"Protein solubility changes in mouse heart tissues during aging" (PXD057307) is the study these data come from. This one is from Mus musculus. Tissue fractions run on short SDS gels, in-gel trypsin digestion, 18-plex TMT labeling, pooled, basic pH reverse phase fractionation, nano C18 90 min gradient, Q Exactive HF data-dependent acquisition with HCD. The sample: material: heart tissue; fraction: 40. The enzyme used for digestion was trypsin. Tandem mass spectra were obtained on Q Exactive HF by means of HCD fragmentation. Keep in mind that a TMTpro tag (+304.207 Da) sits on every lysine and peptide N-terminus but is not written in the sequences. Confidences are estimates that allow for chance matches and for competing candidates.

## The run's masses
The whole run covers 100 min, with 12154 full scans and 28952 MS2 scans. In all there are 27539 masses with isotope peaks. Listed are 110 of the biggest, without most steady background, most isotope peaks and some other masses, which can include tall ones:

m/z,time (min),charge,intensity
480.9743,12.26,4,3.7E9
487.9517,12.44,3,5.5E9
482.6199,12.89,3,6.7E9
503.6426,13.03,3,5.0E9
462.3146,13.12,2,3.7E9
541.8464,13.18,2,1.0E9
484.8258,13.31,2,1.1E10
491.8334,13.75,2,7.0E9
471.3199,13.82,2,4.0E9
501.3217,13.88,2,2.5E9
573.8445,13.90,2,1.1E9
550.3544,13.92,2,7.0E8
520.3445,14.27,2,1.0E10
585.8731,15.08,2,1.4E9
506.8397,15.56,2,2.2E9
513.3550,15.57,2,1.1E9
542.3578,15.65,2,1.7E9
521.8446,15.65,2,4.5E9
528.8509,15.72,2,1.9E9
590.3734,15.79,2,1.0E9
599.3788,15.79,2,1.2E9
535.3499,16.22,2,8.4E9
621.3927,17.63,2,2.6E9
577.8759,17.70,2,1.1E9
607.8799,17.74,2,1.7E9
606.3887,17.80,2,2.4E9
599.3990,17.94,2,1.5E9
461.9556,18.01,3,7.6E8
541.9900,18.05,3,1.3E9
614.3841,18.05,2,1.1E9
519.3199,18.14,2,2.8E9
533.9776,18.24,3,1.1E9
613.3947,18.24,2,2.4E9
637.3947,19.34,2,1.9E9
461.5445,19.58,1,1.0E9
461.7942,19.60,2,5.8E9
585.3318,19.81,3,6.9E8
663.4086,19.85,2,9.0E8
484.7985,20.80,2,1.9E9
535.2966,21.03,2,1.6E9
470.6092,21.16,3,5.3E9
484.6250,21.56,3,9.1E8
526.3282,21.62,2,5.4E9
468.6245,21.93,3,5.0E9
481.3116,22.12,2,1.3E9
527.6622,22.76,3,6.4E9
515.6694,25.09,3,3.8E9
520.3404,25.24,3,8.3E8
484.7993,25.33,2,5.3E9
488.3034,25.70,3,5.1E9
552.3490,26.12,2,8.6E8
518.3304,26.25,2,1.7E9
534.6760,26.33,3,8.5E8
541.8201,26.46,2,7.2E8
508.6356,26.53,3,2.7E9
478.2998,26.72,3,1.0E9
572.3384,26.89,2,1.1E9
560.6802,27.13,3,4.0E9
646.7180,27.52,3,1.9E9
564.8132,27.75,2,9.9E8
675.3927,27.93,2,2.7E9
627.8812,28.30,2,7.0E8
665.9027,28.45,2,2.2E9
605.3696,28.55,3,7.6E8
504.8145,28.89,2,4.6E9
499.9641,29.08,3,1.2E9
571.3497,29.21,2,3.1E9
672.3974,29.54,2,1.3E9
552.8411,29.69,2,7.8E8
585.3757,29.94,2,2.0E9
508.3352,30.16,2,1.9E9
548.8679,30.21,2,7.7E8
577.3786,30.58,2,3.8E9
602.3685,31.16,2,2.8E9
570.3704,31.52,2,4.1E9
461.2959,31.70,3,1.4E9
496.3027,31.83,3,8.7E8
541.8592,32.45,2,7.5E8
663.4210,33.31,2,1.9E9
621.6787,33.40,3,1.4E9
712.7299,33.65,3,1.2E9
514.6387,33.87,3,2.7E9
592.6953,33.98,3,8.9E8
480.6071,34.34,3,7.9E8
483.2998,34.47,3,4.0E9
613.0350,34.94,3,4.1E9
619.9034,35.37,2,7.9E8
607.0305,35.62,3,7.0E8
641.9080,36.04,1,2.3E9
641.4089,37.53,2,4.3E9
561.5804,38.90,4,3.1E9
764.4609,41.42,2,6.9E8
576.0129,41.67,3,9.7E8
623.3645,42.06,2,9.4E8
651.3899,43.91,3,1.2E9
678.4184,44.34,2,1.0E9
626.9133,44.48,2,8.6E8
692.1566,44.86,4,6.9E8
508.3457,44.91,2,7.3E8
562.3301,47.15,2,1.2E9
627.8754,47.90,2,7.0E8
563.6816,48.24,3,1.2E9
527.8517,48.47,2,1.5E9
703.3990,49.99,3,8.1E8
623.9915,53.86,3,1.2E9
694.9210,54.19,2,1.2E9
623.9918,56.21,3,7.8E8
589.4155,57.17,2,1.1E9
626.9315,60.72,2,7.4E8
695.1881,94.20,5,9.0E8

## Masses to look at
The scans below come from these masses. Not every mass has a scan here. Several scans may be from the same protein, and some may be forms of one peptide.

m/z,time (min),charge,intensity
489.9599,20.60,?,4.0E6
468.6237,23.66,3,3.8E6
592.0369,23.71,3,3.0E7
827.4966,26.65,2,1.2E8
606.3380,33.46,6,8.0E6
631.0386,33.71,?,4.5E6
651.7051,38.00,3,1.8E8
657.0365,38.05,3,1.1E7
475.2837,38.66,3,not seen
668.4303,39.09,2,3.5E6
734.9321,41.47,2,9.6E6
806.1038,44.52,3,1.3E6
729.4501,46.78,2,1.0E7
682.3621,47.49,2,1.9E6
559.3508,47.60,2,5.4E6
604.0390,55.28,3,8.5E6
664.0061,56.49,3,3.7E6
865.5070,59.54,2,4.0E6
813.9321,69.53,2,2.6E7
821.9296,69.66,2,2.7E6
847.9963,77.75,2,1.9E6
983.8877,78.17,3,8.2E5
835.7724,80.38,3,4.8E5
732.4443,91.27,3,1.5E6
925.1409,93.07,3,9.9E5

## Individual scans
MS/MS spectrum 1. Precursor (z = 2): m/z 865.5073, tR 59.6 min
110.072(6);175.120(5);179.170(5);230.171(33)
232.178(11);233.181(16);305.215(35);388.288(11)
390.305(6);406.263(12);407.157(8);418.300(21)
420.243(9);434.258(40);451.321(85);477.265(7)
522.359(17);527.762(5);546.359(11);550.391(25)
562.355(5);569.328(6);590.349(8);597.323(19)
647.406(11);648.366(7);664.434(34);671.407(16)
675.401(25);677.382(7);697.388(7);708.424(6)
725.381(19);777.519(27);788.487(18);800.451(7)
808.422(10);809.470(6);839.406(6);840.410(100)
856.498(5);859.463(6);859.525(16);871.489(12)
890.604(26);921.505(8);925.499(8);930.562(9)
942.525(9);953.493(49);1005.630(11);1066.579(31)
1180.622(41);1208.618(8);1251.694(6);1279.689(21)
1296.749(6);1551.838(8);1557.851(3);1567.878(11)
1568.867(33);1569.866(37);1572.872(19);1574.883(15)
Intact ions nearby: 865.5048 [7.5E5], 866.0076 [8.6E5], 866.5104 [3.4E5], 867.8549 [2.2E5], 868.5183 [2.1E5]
Peak labels: whole tag at 305.215; a1 at 390.305; b1 at 418.300; y1 at 451.321; b2 at 546.359; a3 at 647.406; y3 at 671.407; b3 at 675.401; b4 at 788.487; y4 at 800.451; precursor-H2O++ at 856.498; b5 at 859.525; y5 at 871.489; y6-NH3 at 925.499; b6 at 930.562; y6 at 942.525; a9 at 1251.694; b9 at 1279.689
Top candidate: LQELAAEGYK
Chance of being right: 0.99
Probable second peptide in the scan: EYQDLLNVK (2+), giving y2 at 550.391; b2 at 597.323; y3 at 664.434; b3 at 725.381; y4 at 777.519; b4 at 840.410; y5 at 890.604; b5 at 953.493; y6 at 1005.630; b6 at 1066.579; b7 at 1180.622; y8 at 1296.749

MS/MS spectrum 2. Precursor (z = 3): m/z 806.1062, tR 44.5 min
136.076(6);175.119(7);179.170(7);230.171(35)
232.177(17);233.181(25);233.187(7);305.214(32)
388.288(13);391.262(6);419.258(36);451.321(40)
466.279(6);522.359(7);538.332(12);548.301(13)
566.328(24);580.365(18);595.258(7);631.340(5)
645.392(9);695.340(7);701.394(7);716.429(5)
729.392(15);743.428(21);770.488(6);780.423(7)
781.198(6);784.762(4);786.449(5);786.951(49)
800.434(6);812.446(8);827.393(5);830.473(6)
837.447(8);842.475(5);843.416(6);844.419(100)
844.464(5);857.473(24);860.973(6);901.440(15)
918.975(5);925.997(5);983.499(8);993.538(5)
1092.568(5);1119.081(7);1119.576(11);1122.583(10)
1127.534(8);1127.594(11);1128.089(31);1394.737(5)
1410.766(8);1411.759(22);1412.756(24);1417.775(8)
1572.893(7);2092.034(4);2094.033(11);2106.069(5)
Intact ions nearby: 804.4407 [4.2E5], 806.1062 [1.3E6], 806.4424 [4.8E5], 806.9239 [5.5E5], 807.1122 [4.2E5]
Peak labels: immonium Y at 136.076; whole tag at 305.214; a1 at 391.262; b1 at 419.258; y1 at 451.321; a2 at 538.332; b2 at 566.328; y2 at 580.365; y5++ at 645.392; a3 at 701.394; int GPEK at 716.429; b3 at 729.392; y3 at 743.428; b8++ at 780.423; y8++ at 786.951; precursor-NH3+++ at 800.434; b4-NH3 at 827.393; b9++ at 837.447; b4 at 844.419; y9++ at 844.464; y4 at 857.473; b5 at 901.440; b10++ at 918.975; y10++ at 925.997; b11++ at 983.499; b7 at 1127.534; y8 at 1572.893
Top candidate: NFYDGPEKNYEK
Chance of being right: 0.99

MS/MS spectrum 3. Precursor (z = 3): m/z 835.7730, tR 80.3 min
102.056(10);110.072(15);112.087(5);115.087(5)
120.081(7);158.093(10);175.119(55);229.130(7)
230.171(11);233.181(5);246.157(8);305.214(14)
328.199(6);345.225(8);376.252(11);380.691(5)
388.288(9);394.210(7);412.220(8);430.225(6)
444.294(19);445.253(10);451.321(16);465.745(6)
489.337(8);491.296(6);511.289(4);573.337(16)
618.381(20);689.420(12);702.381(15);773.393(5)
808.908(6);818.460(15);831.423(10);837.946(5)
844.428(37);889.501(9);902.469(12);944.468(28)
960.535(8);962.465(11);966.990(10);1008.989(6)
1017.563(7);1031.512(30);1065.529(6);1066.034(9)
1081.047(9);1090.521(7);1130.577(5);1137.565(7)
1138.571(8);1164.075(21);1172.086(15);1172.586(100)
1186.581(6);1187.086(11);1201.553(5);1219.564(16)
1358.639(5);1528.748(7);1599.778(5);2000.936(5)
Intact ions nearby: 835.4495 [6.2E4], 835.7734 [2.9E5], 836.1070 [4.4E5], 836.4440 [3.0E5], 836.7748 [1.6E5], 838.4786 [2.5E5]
Peak labels: immonium E at 102.056; immonium R-NH3 at 112.087; y1-NH3 at 158.093; y1 at 175.119; y2-NH3 at 229.130; y2 at 246.157; whole tag at 305.214; y3-NH3 at 328.199; y3 at 345.225; b1 at 376.252; y4 at 444.294; b2 at 489.337; y5 at 573.337; b3 at 618.381; b4 at 689.420; y6 at 702.381; y13++ at 773.393; y14++ at 808.908; b5 at 818.460; y7 at 831.423; b13++ at 837.946; y15++ at 844.428; b6 at 889.501; b14++ at 902.469; y17++ at 944.468; b7 at 960.535; y8 at 962.465; b15++ at 966.990; y18++ at 1008.989; b8 at 1017.563; b16++ at 1031.512; y19++ at 1065.529; y19++ isotope at 1066.034; b17++ at 1081.047; y9 at 1090.521; b18++ at 1130.577; y10-H2O at 1201.553; y10 at 1219.564; y11-NH3 at 1358.639; y13-NH3 at 1528.748; y14-NH3 at 1599.778
Top candidate: ALEAEAAGLREQMEEEVVAR
Chance of being right: 0.99

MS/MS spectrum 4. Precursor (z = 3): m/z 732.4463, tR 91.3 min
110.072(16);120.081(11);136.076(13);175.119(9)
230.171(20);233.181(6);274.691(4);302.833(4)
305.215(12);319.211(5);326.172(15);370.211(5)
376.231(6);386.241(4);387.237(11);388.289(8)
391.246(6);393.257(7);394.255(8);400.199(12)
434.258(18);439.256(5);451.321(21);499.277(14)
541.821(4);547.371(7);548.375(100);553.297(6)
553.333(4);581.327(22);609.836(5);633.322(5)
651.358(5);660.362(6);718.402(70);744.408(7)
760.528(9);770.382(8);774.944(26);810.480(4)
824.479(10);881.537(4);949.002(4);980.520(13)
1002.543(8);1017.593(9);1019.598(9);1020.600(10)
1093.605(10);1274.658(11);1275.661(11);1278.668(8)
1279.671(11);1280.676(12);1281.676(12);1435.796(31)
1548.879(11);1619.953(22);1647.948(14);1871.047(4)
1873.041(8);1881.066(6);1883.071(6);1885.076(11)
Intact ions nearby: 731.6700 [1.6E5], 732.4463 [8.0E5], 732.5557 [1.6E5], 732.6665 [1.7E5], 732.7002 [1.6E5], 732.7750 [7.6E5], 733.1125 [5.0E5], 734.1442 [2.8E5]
Peak labels: immonium F at 120.081; immonium Y at 136.076; y2++ at 274.691; whole tag at 305.215; int PLD at 326.172; b1 at 434.258; int IPLD at 439.256; y1 at 451.321; b5++ at 499.277; y2 at 548.375; a2 at 553.333; b2 at 581.327; b9++ at 718.402; y4 at 760.528; b10++ at 774.944; b11++ at 824.479; y12++ at 881.537; b5-NH3 at 980.520; b6-NH3 at 1093.605; b9 at 1435.796; b10 at 1548.879; a11 at 1619.953; b11 at 1647.948
Top candidate: EFPYRIPLDLVPK
Chance of being right: 0.99

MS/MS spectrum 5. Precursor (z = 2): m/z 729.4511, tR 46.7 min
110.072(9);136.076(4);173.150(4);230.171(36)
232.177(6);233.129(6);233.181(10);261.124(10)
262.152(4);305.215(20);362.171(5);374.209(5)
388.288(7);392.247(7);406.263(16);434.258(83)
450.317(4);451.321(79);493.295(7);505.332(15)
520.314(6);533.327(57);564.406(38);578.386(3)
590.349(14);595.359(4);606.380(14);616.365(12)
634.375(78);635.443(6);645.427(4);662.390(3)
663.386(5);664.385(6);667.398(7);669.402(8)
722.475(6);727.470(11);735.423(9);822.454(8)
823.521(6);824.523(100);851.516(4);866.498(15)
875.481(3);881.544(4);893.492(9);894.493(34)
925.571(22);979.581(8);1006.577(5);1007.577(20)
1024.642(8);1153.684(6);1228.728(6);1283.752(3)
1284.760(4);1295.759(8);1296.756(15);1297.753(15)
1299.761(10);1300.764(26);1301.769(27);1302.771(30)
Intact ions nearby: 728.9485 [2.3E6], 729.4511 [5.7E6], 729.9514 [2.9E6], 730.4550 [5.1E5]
Peak labels: immonium Y at 136.076; int PY-CO at 233.129; int PY at 261.124; whole tag at 305.215; int TPY at 362.171; int PYI at 374.209; a1 at 406.263; b1 at 434.258; y1 at 451.321; a2 at 505.332; b2 at 533.327; y2 at 564.406; a3 at 606.380; b3-H2O at 616.365; b3 at 634.375; y3 at 727.470; y4 at 824.523; a5 at 866.498; b5 at 894.493; y5 at 925.571; a6 at 979.581; b6 at 1007.577; y6 at 1024.642
Top candidate: EVTPYIK
Chance of being right: 0.99
Probable second peptide in the scan: STIESALK (2+), giving b2 at 493.295; y3 at 635.443; y4 at 722.475; b4 at 735.423; b5 at 822.454; y5 at 851.516; b6 at 893.492; b7 at 1006.577

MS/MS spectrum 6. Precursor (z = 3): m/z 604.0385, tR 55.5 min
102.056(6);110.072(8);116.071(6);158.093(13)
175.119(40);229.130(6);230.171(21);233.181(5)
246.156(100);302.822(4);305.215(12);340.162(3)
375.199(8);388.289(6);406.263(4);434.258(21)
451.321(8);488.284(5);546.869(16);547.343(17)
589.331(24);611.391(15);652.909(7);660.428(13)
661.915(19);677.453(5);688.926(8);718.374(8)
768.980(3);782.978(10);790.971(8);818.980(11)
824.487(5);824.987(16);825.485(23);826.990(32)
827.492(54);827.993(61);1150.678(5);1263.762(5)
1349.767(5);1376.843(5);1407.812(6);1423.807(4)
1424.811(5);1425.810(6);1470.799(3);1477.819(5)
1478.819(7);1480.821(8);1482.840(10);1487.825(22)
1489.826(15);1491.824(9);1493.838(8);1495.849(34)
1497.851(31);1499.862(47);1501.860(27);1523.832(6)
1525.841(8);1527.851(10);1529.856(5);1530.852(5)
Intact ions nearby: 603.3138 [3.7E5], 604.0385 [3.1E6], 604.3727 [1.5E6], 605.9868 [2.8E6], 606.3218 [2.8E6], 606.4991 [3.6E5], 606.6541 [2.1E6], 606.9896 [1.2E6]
Peak labels: immonium E at 102.056; y1-NH3 at 158.093; y1 at 175.119; y2-NH3 at 229.130; y2 at 246.156; whole tag at 305.215; y3 at 375.199; a1 at 406.263; b1 at 434.258; y4 at 488.284; b4++ at 546.869; b2 at 547.343; y5 at 589.331; b5++ at 611.391; b6-H2O++ at 652.909; b3 at 660.428; b6++ at 661.915; y9++ at 688.926; y6 at 718.374; b8++ at 782.978; y7 at 1150.678; y8 at 1263.762; y9 at 1376.843
Top candidate: ELLKETIEAR
Chance of being right: 0.99

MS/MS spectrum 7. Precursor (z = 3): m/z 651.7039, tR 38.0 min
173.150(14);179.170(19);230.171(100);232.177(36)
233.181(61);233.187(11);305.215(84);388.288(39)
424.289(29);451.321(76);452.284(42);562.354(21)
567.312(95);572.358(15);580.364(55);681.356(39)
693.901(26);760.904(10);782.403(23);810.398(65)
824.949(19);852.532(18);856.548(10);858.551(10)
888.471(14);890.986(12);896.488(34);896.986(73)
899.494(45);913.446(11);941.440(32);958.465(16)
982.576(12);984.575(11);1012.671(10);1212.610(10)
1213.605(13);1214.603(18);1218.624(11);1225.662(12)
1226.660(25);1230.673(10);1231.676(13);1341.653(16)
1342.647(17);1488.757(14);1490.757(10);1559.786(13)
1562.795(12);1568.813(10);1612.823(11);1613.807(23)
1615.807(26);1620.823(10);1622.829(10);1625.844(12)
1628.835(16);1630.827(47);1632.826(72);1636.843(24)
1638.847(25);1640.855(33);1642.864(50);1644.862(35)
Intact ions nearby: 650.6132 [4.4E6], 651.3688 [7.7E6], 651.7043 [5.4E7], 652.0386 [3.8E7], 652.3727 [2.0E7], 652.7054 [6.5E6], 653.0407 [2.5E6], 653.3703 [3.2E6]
Peak labels: whole tag at 305.215; a1 at 424.289; y1 at 451.321; b1 at 452.284; y2-H2O at 562.354; b2 at 567.312; y4++ at 572.358; y2 at 580.364; b3 at 681.356; y6++ at 693.901; a4 at 782.403; b4 at 810.398; a5 at 913.446; b5 at 941.440; y3 at 1012.671
Top candidate: FDNEMKEK
Chance of being right: 0.99

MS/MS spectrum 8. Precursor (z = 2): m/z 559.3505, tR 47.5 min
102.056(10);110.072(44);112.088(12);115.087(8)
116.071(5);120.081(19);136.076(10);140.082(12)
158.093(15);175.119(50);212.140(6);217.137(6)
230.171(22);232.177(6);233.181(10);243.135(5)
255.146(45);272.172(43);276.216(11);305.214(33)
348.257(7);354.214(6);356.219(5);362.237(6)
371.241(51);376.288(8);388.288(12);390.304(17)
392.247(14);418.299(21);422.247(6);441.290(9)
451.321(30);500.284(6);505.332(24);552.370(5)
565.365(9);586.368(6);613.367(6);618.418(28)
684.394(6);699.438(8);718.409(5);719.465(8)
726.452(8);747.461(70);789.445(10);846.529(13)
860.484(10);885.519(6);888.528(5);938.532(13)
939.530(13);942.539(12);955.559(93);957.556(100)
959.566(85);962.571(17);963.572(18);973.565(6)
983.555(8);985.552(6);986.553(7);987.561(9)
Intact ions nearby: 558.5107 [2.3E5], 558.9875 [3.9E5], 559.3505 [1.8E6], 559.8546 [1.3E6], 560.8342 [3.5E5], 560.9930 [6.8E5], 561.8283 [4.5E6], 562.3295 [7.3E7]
Peak labels: immonium E at 102.056; immonium R-NH3 at 112.088; y1-NH3 at 158.093; y1 at 175.119; y2-NH3 at 255.146; y2 at 272.172; whole tag at 305.214; y3-NH3 at 354.214; int LLE at 356.219; y3 at 371.241; b1 at 392.247; y4 at 500.284; b2 at 505.332; y5 at 613.367; b3 at 618.418; a4 at 719.465; y6 at 726.452; b4 at 747.461; b5 at 846.529
Top candidate: SLLEVPR
Chance of being right: 0.99

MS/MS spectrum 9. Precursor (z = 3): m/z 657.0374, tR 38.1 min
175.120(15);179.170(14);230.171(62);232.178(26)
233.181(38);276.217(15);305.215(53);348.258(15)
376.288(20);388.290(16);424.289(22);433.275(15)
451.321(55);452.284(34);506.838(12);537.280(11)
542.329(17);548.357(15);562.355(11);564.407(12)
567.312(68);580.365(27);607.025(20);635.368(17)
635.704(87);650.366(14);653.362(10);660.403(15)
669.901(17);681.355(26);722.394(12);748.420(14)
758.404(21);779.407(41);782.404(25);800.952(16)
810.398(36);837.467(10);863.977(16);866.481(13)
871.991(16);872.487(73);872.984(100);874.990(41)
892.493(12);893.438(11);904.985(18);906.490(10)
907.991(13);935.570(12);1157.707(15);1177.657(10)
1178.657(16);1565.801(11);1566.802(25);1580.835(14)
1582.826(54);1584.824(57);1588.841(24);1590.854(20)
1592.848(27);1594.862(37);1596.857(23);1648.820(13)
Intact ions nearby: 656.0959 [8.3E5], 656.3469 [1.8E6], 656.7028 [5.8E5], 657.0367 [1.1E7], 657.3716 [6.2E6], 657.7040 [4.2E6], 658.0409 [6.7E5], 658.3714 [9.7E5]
Against scan 7, the neutral mass is about 16.00 Da heavier. The peaks in common include that scan's b1, b2, b3, b4, y1 and y2.
Peak labels: whole tag at 305.215; a1 at 424.289; y1 at 451.321; b1 at 452.284; y3++ at 506.838; y2-H2O at 562.355; b2 at 567.312; y2 at 580.365; precursor-CH4SO+++ at 635.704; a3 at 653.362; b3 at 681.355; a4 at 782.404; b4 at 810.398; b5-CH4SO at 893.438
Top candidate: FDNEM[Oxidation]KEK
Chance of being right: 0.99

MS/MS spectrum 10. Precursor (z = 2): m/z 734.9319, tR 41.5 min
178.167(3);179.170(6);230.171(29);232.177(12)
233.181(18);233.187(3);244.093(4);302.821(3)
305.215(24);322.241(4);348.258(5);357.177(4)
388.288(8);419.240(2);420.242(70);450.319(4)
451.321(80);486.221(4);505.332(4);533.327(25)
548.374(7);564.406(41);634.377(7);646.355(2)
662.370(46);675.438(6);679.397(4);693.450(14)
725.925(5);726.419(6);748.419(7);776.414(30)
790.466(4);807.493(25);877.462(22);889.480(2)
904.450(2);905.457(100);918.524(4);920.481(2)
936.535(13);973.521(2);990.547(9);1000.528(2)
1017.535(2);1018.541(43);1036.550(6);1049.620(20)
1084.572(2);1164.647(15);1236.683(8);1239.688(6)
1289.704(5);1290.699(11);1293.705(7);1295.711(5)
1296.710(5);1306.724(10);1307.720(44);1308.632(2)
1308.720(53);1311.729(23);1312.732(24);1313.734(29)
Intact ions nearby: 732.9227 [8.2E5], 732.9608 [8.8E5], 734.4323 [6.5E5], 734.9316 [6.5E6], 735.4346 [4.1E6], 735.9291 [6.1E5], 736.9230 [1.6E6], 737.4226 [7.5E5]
Peak labels: int EN at 244.093; whole tag at 305.215; int LEN at 357.177; b1 at 420.242; y1 at 451.321; int LENE at 486.221; a2 at 505.332; b2 at 533.327; y2 at 564.406; a3 at 634.377; b3 at 662.370; y3-H2O at 675.438; y3 at 693.450; precursor-H2O++ at 725.925; precursor-NH3++ at 726.419; a4 at 748.419; b4 at 776.414; y4-NH3 at 790.466; y4 at 807.493; a5 at 877.462; b5 at 905.457; y5-H2O at 918.524; y5 at 936.535; a6 at 990.547; b6-H2O at 1000.528; b6 at 1018.541; y6 at 1049.620
Top candidate: DLENEIK
Chance of being right: 0.99

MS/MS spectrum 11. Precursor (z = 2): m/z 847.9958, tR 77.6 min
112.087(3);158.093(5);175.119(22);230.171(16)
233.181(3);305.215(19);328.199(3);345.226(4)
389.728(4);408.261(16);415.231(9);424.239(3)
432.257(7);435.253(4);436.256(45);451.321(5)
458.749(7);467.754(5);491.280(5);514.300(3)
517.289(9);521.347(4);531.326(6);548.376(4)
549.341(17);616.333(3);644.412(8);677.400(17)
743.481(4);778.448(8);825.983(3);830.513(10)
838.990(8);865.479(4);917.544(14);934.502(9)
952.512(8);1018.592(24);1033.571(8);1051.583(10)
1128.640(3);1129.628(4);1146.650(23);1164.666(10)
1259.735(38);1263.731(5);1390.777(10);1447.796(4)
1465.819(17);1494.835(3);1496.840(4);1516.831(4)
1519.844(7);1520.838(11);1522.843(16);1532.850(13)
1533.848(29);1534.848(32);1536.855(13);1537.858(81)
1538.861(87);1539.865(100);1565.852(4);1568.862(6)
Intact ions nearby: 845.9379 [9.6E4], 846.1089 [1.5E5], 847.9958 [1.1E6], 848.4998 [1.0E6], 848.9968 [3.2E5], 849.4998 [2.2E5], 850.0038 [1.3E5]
Peak labels: immonium R-NH3 at 112.087; y1-NH3 at 158.093; y1 at 175.119; whole tag at 305.215; y3-NH3 at 328.199; y3 at 345.226; a1 at 408.261; y4-NH3 at 415.231; y4 at 432.257; b1 at 436.256; y5-NH3 at 514.300; a2 at 521.347; y5 at 531.326; b2 at 549.341; y6 at 644.412; b3 at 677.400; y7 at 743.481; b4 at 778.448; y8 at 830.513; precursor-H2O++ at 838.990; b5 at 865.479; y9 at 917.544; b6-H2O at 934.502; b6 at 952.512; y10 at 1018.592; b7-H2O at 1033.571; b7 at 1051.583; y11-H2O at 1128.640; y11-NH3 at 1129.628; y11 at 1146.650; b8 at 1164.666; y12 at 1259.735; b9 at 1263.731
Top candidate: MLQTSSVLVSGLR
Chance of being right: 0.99

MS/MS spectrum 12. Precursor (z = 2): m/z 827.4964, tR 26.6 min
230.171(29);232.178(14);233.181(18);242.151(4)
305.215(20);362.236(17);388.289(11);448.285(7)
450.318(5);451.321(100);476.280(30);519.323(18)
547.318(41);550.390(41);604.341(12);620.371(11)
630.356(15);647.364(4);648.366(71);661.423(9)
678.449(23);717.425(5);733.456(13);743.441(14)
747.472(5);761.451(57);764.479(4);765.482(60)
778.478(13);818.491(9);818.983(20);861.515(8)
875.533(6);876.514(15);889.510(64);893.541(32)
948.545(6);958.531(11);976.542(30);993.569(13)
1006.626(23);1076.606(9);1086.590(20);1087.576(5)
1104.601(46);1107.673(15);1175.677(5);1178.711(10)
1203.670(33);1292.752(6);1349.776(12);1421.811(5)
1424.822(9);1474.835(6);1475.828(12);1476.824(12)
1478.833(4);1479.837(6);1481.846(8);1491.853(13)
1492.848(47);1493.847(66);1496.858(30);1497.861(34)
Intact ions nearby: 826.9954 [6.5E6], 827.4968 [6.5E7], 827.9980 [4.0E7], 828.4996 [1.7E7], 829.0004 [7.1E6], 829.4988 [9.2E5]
Peak labels: int LQ at 242.151; whole tag at 305.215; b1 at 362.236; a2 at 448.285; y1 at 451.321; b2 at 476.280; a3 at 519.323; b3 at 547.318; y2 at 550.390; a4 at 620.371; b4-H2O at 630.356; b4 at 648.366; y3-NH3 at 661.423; y3 at 678.449; a5 at 733.456; b5-H2O at 743.441; y4-H2O at 747.472; b5 at 761.451; y4 at 765.482; precursor-H2O++ at 818.491; precursor-NH3++ at 818.983; a6 at 861.515; y5-H2O at 875.533; y5-NH3 at 876.514; b6 at 889.510; y5 at 893.541; a7 at 948.545; b7-H2O at 958.531; b7 at 976.542; y6 at 1006.626; a8 at 1076.606; b8-H2O at 1086.590; b8-NH3 at 1087.576; b8 at 1104.601; y7 at 1107.673; a9 at 1175.677; y8 at 1178.711; b9 at 1203.670; y9 at 1292.752
Top candidate: GNATLQSQVK
Chance of being right: 0.99

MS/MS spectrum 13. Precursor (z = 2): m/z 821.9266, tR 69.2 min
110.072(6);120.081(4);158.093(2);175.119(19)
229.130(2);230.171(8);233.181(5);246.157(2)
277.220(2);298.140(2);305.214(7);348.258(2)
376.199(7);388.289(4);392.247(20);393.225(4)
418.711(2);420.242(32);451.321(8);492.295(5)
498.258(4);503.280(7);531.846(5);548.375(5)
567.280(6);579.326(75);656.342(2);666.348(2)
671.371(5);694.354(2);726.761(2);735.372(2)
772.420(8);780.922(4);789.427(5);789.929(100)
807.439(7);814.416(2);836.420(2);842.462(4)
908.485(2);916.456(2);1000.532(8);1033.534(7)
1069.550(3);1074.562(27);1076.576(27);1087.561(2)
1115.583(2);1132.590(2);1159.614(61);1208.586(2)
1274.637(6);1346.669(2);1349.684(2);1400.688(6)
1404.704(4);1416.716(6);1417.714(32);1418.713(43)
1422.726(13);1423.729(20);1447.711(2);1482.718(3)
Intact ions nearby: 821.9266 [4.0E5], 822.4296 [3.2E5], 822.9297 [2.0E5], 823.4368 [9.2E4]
Peak labels: immonium F at 120.081; y1-NH3 at 158.093; y1 at 175.119; y2-NH3 at 229.130; y2 at 246.157; whole tag at 305.214; y3-NH3 at 376.199; a1 at 392.247; y3 at 393.225; b1 at 420.242; y4 at 492.295; int PATID at 498.258; b2-CH4SO at 503.280; b2 at 567.280; y5 at 579.326; b4-CH4SO at 671.371; y6 at 694.354; b4 at 735.372; b5-CH4SO at 772.420; y7-H2O at 789.427; precursor-CH4SO++ at 789.929; y7 at 807.439; b5 at 836.420; y8 at 908.485; b7-CH4SO at 1000.532; y10 at 1076.576; b8-CH4SO at 1087.561; y11-CH4SO at 1159.614
Top candidate: DM[Oxidation]PATIDSVFAR
Chance of being right: 0.99

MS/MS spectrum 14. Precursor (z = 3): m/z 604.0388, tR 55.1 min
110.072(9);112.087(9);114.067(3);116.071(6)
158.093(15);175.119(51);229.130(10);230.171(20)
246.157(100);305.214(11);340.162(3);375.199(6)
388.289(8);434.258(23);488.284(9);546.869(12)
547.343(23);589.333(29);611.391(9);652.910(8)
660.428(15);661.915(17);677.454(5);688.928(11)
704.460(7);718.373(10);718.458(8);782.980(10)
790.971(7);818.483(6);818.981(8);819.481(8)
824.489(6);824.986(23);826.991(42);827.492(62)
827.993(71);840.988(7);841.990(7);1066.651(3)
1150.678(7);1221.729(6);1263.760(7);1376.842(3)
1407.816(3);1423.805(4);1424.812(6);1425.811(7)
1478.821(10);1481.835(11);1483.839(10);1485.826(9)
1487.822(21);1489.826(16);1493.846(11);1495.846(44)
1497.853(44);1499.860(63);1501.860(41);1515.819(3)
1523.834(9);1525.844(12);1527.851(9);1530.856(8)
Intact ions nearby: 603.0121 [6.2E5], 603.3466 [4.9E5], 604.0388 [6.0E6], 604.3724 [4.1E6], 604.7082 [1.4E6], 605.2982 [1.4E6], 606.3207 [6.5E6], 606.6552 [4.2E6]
The same precursor as scan 6 and at about the same time. Shared peaks include scan 6's y3, y4, y5, y6, y7, y8, y9 and y9++.
Peak labels: immonium R-NH3 at 112.087; y1-NH3 at 158.093; y1 at 175.119; y2-NH3 at 229.130; y2 at 246.157; whole tag at 305.214; y3 at 375.199; b1 at 434.258; y4 at 488.284; b4++ at 546.869; b2 at 547.343; y5 at 589.333; b5++ at 611.391; b6-H2O++ at 652.910; b3 at 660.428; b6++ at 661.915; y9++ at 688.928; y6 at 718.373; b7++ at 718.458; b8++ at 782.980; y7 at 1150.678; y8 at 1263.760; y9 at 1376.842
Top candidate: ELLKETIEAR
Chance of being right: 0.99

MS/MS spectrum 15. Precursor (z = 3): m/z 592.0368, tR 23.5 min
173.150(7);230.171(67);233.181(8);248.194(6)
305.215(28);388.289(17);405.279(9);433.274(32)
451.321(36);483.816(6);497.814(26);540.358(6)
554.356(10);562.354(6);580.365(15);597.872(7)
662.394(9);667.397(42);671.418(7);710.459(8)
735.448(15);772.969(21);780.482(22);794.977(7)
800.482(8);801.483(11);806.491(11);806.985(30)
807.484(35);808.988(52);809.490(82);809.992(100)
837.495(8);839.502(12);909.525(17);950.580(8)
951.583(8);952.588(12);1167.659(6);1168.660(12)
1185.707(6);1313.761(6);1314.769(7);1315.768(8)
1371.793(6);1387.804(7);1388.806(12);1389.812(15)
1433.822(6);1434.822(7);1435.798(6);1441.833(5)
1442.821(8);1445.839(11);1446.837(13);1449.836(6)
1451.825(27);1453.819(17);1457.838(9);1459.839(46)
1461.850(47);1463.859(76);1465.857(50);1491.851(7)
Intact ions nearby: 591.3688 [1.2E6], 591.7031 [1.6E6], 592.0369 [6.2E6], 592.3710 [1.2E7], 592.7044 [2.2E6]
Peak labels: whole tag at 305.215; a1 at 405.279; b1 at 433.274; y1 at 451.321; b3++ at 497.814; b4++ at 554.356; y2-H2O at 562.354; y2 at 580.365; b5++ at 597.872; b6++ at 662.394; y3 at 667.397; y6++ at 671.418; y4 at 780.482; y5 at 909.525
Top candidate: QKELSEK
Chance of being right: 0.90
Also possible: QKEISEK (0.05)
I/L variants: identical fragment masses.

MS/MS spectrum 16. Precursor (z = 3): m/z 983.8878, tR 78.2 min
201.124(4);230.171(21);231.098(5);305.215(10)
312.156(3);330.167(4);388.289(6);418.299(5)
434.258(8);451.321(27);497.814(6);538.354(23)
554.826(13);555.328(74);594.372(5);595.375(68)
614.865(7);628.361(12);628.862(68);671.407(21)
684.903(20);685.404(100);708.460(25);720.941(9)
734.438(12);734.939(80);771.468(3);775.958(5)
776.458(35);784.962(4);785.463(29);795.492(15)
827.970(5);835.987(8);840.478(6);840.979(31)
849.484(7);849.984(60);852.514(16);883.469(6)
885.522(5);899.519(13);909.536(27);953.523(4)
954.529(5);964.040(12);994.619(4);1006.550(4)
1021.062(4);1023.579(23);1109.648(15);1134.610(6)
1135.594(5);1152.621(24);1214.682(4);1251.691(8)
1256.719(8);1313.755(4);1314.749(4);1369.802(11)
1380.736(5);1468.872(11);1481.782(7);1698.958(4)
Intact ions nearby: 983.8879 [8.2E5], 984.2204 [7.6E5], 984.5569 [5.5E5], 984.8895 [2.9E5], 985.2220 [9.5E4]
Peak labels: int VT at 201.124; int TE at 231.098; whole tag at 305.215; int VTE-H2O at 312.156; int VTE at 330.167; b1 at 434.258; y1 at 451.321; b4++ at 497.814; y2 at 538.354; b5++ at 555.328; y3 at 595.375; b6++ at 628.862; b7++ at 685.404; y4 at 708.460; b8++ at 734.939; b9-H2O++ at 776.458; b9++ at 785.463; y5 at 795.492; b10-H2O++ at 840.979; b10++ at 849.984; y6 at 852.514; b11++ at 899.519; y7 at 909.536; b12++ at 964.040; b4 at 994.619; y8-NH3 at 1006.550; b13++ at 1021.062; y8 at 1023.579; b5 at 1109.648; y9-H2O at 1134.610; y9-NH3 at 1135.594; y9 at 1152.621; y10 at 1251.691; b6 at 1256.719; b7 at 1369.802; y11 at 1380.736; b8 at 1468.872; y12 at 1481.782; b10 at 1698.958
Top candidate: EKGADFLVTEVENGGSLGSK
Chance of being right: 0.99

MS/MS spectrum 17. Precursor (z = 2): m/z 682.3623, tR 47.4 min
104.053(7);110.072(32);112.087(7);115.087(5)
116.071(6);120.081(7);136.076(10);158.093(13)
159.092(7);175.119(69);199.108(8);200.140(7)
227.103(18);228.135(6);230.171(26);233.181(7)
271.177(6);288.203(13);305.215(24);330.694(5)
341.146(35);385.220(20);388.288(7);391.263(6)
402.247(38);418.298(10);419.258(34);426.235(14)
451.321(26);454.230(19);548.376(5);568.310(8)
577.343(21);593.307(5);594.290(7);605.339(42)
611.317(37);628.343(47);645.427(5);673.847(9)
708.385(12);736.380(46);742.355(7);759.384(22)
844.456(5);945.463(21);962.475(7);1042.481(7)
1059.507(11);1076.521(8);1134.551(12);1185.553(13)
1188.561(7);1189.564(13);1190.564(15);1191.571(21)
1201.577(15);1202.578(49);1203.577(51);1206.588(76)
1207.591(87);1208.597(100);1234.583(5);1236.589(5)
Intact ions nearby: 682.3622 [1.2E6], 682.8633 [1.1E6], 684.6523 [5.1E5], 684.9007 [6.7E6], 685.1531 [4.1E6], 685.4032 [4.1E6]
Peak labels: immonium M at 104.053; immonium R-NH3 at 112.087; y1-NH3 at 158.093; immonium W at 159.092; y1 at 175.119; y2-NH3 at 271.177; y2 at 288.203; whole tag at 305.215; int PEN at 341.146; y3-NH3 at 385.220; a1 at 391.263; y3 at 402.247; b1 at 419.258; int PENI at 454.230; a2 at 577.343; b2 at 605.339; y5-NH3 at 611.317; y5 at 628.343; precursor-NH3++ at 673.847; a3 at 708.385; b3 at 736.380; y6-NH3 at 742.355; y6 at 759.384; y7 at 945.463; b5 at 962.475; b6 at 1076.521
Top candidate: NWMPENIR
Chance of being right: 0.99

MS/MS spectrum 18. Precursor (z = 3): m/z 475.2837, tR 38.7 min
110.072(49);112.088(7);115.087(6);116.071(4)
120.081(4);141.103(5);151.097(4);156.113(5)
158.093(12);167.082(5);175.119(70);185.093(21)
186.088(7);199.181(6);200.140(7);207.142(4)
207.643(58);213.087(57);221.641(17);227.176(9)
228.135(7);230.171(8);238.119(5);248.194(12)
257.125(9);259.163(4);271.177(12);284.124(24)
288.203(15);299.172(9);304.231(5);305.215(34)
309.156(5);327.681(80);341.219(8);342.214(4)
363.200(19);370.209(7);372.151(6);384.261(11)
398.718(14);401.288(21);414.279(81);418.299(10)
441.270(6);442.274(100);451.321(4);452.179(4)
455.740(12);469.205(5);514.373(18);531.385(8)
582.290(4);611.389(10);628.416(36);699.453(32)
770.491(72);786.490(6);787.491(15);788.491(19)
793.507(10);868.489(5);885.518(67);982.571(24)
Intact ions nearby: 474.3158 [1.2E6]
Peak labels: immonium H at 110.072; immonium R-NH3 at 112.088; y1-NH3 at 158.093; y1 at 175.119; int PD-CO at 185.093; int AN at 186.088; int LL-CO at 199.181; int NL-CO at 200.140; int PD at 213.087; b1++ at 221.641; int LL at 227.176; int NL at 228.135; int AAN at 257.125; y2-NH3 at 271.177; int PDA at 284.124; y2 at 288.203; int ANL at 299.172; whole tag at 305.215; b3++ at 327.681; int NLL at 341.219; b4++ at 363.200; int AANL at 370.209; int DAAN at 372.151; y3-NH3 at 384.261; b5++ at 398.718; y3 at 401.288; a1 at 414.279; b1 at 442.274; b6++ at 455.740; int PDAAN at 469.205; y4 at 514.373; int PDAANL at 582.290; y5-NH3 at 611.389; y5 at 628.416; y6 at 699.453; y7 at 770.491; y8-NH3 at 868.489; y8 at 885.518; y9 at 982.571
Top candidate: HPDAANLLLR
Chance of being right: 0.99

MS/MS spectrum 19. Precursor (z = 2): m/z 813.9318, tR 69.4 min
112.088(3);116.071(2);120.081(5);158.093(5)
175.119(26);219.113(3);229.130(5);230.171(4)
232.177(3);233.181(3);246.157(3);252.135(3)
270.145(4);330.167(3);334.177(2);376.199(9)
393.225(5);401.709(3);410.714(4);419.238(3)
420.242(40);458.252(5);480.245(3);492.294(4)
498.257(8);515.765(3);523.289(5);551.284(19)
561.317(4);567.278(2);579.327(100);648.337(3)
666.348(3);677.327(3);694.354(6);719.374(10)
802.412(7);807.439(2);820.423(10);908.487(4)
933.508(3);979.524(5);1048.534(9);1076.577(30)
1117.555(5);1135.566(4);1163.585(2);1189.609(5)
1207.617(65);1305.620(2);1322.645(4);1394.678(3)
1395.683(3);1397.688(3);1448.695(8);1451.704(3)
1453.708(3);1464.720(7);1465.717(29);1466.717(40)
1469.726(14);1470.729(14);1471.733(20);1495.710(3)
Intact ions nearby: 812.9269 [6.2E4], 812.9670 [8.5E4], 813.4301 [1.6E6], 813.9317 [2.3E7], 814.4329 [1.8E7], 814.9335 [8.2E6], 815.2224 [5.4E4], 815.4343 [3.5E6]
Relative to scan 13, this peptide measures about 15.99 Da lighter. Shared peaks include scan 13's y2, y3, y4, y5, y6, y7, y8 and y10. Shifted by that mass: scan 13's b2 to 551.284, b4 to 719.374, b5 to 820.423.
Peak labels: immonium R-NH3 at 112.088; immonium F at 120.081; y1-NH3 at 158.093; y1 at 175.119; int FA at 219.113; y2-NH3 at 229.130; y2 at 246.157; int PAT-H2O at 252.135; int PAT at 270.145; int TID at 330.167; int SVF at 334.177; y3-NH3 at 376.199; y3 at 393.225; b1 at 420.242; y4 at 492.294; int PATID at 498.257; a2 at 523.289; b2 at 551.284; y5-H2O at 561.317; y5 at 579.327; b3 at 648.337; y6-NH3 at 677.327; y6 at 694.354; b4 at 719.374; b5-H2O at 802.412; y7 at 807.439; b5 at 820.423; y8 at 908.487; b6 at 933.508; y9 at 979.524; b7 at 1048.534; y10 at 1076.577; b8-H2O at 1117.555; b8 at 1135.566; y11-H2O at 1189.609; y11 at 1207.617
Top candidate: DMPATIDSVFAR
Chance of being right: 0.99

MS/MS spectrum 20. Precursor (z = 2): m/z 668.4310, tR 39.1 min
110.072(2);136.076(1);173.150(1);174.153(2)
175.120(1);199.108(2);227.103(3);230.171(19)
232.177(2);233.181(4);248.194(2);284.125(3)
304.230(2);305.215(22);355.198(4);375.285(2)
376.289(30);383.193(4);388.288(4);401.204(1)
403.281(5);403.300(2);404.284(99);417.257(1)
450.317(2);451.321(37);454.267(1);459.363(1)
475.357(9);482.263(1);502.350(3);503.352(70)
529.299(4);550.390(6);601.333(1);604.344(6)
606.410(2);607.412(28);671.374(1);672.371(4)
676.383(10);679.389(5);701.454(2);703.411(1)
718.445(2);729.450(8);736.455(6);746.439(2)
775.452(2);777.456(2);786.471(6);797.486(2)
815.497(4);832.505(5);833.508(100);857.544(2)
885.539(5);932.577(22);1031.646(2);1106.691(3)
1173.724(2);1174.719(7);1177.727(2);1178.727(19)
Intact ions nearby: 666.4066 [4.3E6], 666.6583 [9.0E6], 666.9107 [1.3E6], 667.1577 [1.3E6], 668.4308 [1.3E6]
Peak labels: int PE-CO at 199.108; int PE at 227.103; int PEG at 284.125; whole tag at 305.215; a1 at 376.289; int VPEG at 383.193; b1 at 404.284; y5++ at 417.257; y1 at 451.321; a2 at 475.357; b2 at 503.352; y2 at 550.390; y3 at 607.412; a4 at 701.454; y4-H2O at 718.445; b4 at 729.450; y4 at 736.455; b5 at 786.471; y5-H2O at 815.497; y5 at 833.508; a6 at 857.544; b6 at 885.539; y6 at 932.577
Top candidate: VVPEGVK
Chance of being right: 0.99

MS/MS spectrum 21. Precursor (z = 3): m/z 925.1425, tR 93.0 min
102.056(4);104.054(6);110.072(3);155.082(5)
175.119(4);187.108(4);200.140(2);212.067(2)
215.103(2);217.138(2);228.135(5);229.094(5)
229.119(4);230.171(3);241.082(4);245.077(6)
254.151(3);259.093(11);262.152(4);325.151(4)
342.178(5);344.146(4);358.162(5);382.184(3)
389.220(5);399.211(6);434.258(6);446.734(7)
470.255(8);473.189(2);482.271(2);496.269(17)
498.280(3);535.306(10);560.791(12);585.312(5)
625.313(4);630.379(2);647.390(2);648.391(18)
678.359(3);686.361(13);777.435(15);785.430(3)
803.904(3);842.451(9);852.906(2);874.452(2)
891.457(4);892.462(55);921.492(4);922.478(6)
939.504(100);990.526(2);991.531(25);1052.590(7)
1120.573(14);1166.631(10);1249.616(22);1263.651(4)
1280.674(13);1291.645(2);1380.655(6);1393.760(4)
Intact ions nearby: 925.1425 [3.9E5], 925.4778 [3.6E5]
Peak labels: immonium E at 102.056; immonium M at 104.054; immonium H at 110.072; int PG at 155.082; y1 at 175.119; int SV at 187.108; int LN-CO at 200.140; int DV at 215.103; int LN at 228.135; int NN at 229.094; int VE at 229.119; int EE-H2O at 241.082; int ED at 245.077; int PGV at 254.151; int EE at 259.093; y2 at 262.152; int LNN at 342.178; int EDV at 344.146; int IED at 358.162; y3-NH3 at 382.184; y3 at 399.211; b1 at 434.258; y9++ at 470.255; int EDVE at 473.189; y4 at 498.280; b2 at 535.306; y5 at 585.312; b3-H2O at 630.379; b3 at 648.391; y6 at 686.361; b4 at 777.435; y7 at 785.430; y8 at 842.451; b5-H2O at 874.452; b5 at 892.462; y9-H2O at 921.492; y9-NH3 at 922.478; y9 at 939.504; b6 at 991.531; y10 at 1052.590; b7 at 1120.573; y11 at 1166.631; b8 at 1249.616; y12-NH3 at 1263.651; y12 at 1280.674; b21-NH3++ at 1291.645; b9 at 1380.655; y13 at 1393.760
Top candidate: ETIEDVEEMLNNLPGVTSVHSR
Chance of being right: 0.99

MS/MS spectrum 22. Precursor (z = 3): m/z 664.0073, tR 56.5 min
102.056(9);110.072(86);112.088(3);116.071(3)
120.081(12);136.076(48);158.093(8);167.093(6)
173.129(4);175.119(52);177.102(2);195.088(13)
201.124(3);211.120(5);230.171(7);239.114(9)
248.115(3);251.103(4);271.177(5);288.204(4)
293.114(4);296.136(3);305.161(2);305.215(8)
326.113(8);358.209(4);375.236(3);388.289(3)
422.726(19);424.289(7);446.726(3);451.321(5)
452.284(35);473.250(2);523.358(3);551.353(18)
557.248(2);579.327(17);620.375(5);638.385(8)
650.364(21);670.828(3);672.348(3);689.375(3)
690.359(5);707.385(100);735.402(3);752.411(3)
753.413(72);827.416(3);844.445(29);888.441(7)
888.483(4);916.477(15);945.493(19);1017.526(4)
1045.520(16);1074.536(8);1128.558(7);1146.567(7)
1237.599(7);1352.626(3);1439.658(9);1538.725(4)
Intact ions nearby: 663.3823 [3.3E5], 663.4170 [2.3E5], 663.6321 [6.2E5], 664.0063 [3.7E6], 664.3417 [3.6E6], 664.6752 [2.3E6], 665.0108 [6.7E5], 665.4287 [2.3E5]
Peak labels: immonium E at 102.056; immonium H at 110.072; immonium R-NH3 at 112.088; immonium F at 120.081; immonium Y at 136.076; y1-NH3 at 158.093; int HG-CO at 167.093; int SI-CO at 173.129; y1 at 175.119; int HG at 195.088; int SI at 201.124; int TH-CO at 211.120; int TH at 239.114; y2-NH3 at 271.177; y2 at 288.204; int YE at 293.114; int THG at 296.136; whole tag at 305.215; y3-NH3 at 358.209; y3 at 375.236; y8++ at 422.726; a1 at 424.289; b1 at 452.284; y9++ at 473.250; a2 at 523.358; b2 at 551.353; y5 at 579.327; b3-H2O at 620.375; b3 at 638.385; y6 at 650.364; b9++ at 670.828; y7-H2O at 689.375; y7-NH3 at 690.359; y7 at 707.385; b4-H2O at 735.402; b4 at 753.413; y8-NH3 at 827.416; y8 at 844.445; a5 at 888.483; b5 at 916.477; y9 at 945.493; a6 at 1017.526; b6 at 1045.520; y10 at 1074.536; b7-H2O at 1128.558; b7 at 1146.567; y11 at 1237.599; y12 at 1352.626; y13 at 1439.658; y14 at 1538.725
Top candidate: FVSDYETHGAGFSIR
Chance of being right: 0.99

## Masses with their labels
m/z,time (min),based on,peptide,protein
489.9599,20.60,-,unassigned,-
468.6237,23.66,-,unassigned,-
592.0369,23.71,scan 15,QKELSEK,Kars1 (or a close relative)
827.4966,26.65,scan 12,GNATLQSQVK,Nebl
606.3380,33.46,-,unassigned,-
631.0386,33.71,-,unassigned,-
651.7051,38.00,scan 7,FDNEMKEK,Nebl
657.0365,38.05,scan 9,FDNEM[Oxidation]KEK,Nebl
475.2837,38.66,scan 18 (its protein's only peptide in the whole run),HPDAANLLLR,Mterf3 (rests on one peptide)
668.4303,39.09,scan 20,VVPEGVK,C5
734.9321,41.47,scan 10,DLENEIK,Nebl
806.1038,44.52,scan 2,NFYDGPEKNYEK,Ndufb5
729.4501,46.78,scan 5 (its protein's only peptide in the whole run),EVTPYIK,Sntb2 (rests on one peptide)
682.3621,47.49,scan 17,NWMPENIR,Nrp1
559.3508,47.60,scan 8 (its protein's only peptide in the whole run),SLLEVPR,Plekha7 (rests on one peptide)
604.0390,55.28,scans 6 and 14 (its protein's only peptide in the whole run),ELLKETIEAR,Gfm2 (rests on one peptide)
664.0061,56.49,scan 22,FVSDYETHGAGFSIR,Nrp1
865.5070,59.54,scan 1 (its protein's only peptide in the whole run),LQELAAEGYK,Pnkp (rests on one peptide)
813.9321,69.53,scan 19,DMPATIDSVFAR,Nebl
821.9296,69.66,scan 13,DM[Oxidation]PATIDSVFAR,Nebl
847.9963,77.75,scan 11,MLQTSSVLVSGLR,Uba1
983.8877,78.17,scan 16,EKGADFLVTEVENGGSLGSK,Pkm
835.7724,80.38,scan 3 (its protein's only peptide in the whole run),ALEAEAAGLREQMEEEVVAR,Myh14 (rests on one peptide)
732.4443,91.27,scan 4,EFPYRIPLDLVPK,C5
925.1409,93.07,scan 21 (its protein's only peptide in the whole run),ETIEDVEEMLNNLPGVTSVHSR,Psmd13 (rests on one peptide)

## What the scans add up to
- Scans 4 and 20: 2 peptides of Complement C5 (C5, P06684). These scans cover residues 933-939 and 962-974 of its 1680 residues.
- Scans 7, 9, 10, 12, 13 and 19: 4 peptides of Nebulette (Nebl, B7ZCI2). These scans cover residues 104-115, 235-242, 329-338 and 415-421 of its 1014 residues.
- Scans 17 and 22: 2 peptides of Neuropilin-1 (Nrp1, P97333). These scans cover residues 123-137 and 456-463 of its 923 residues.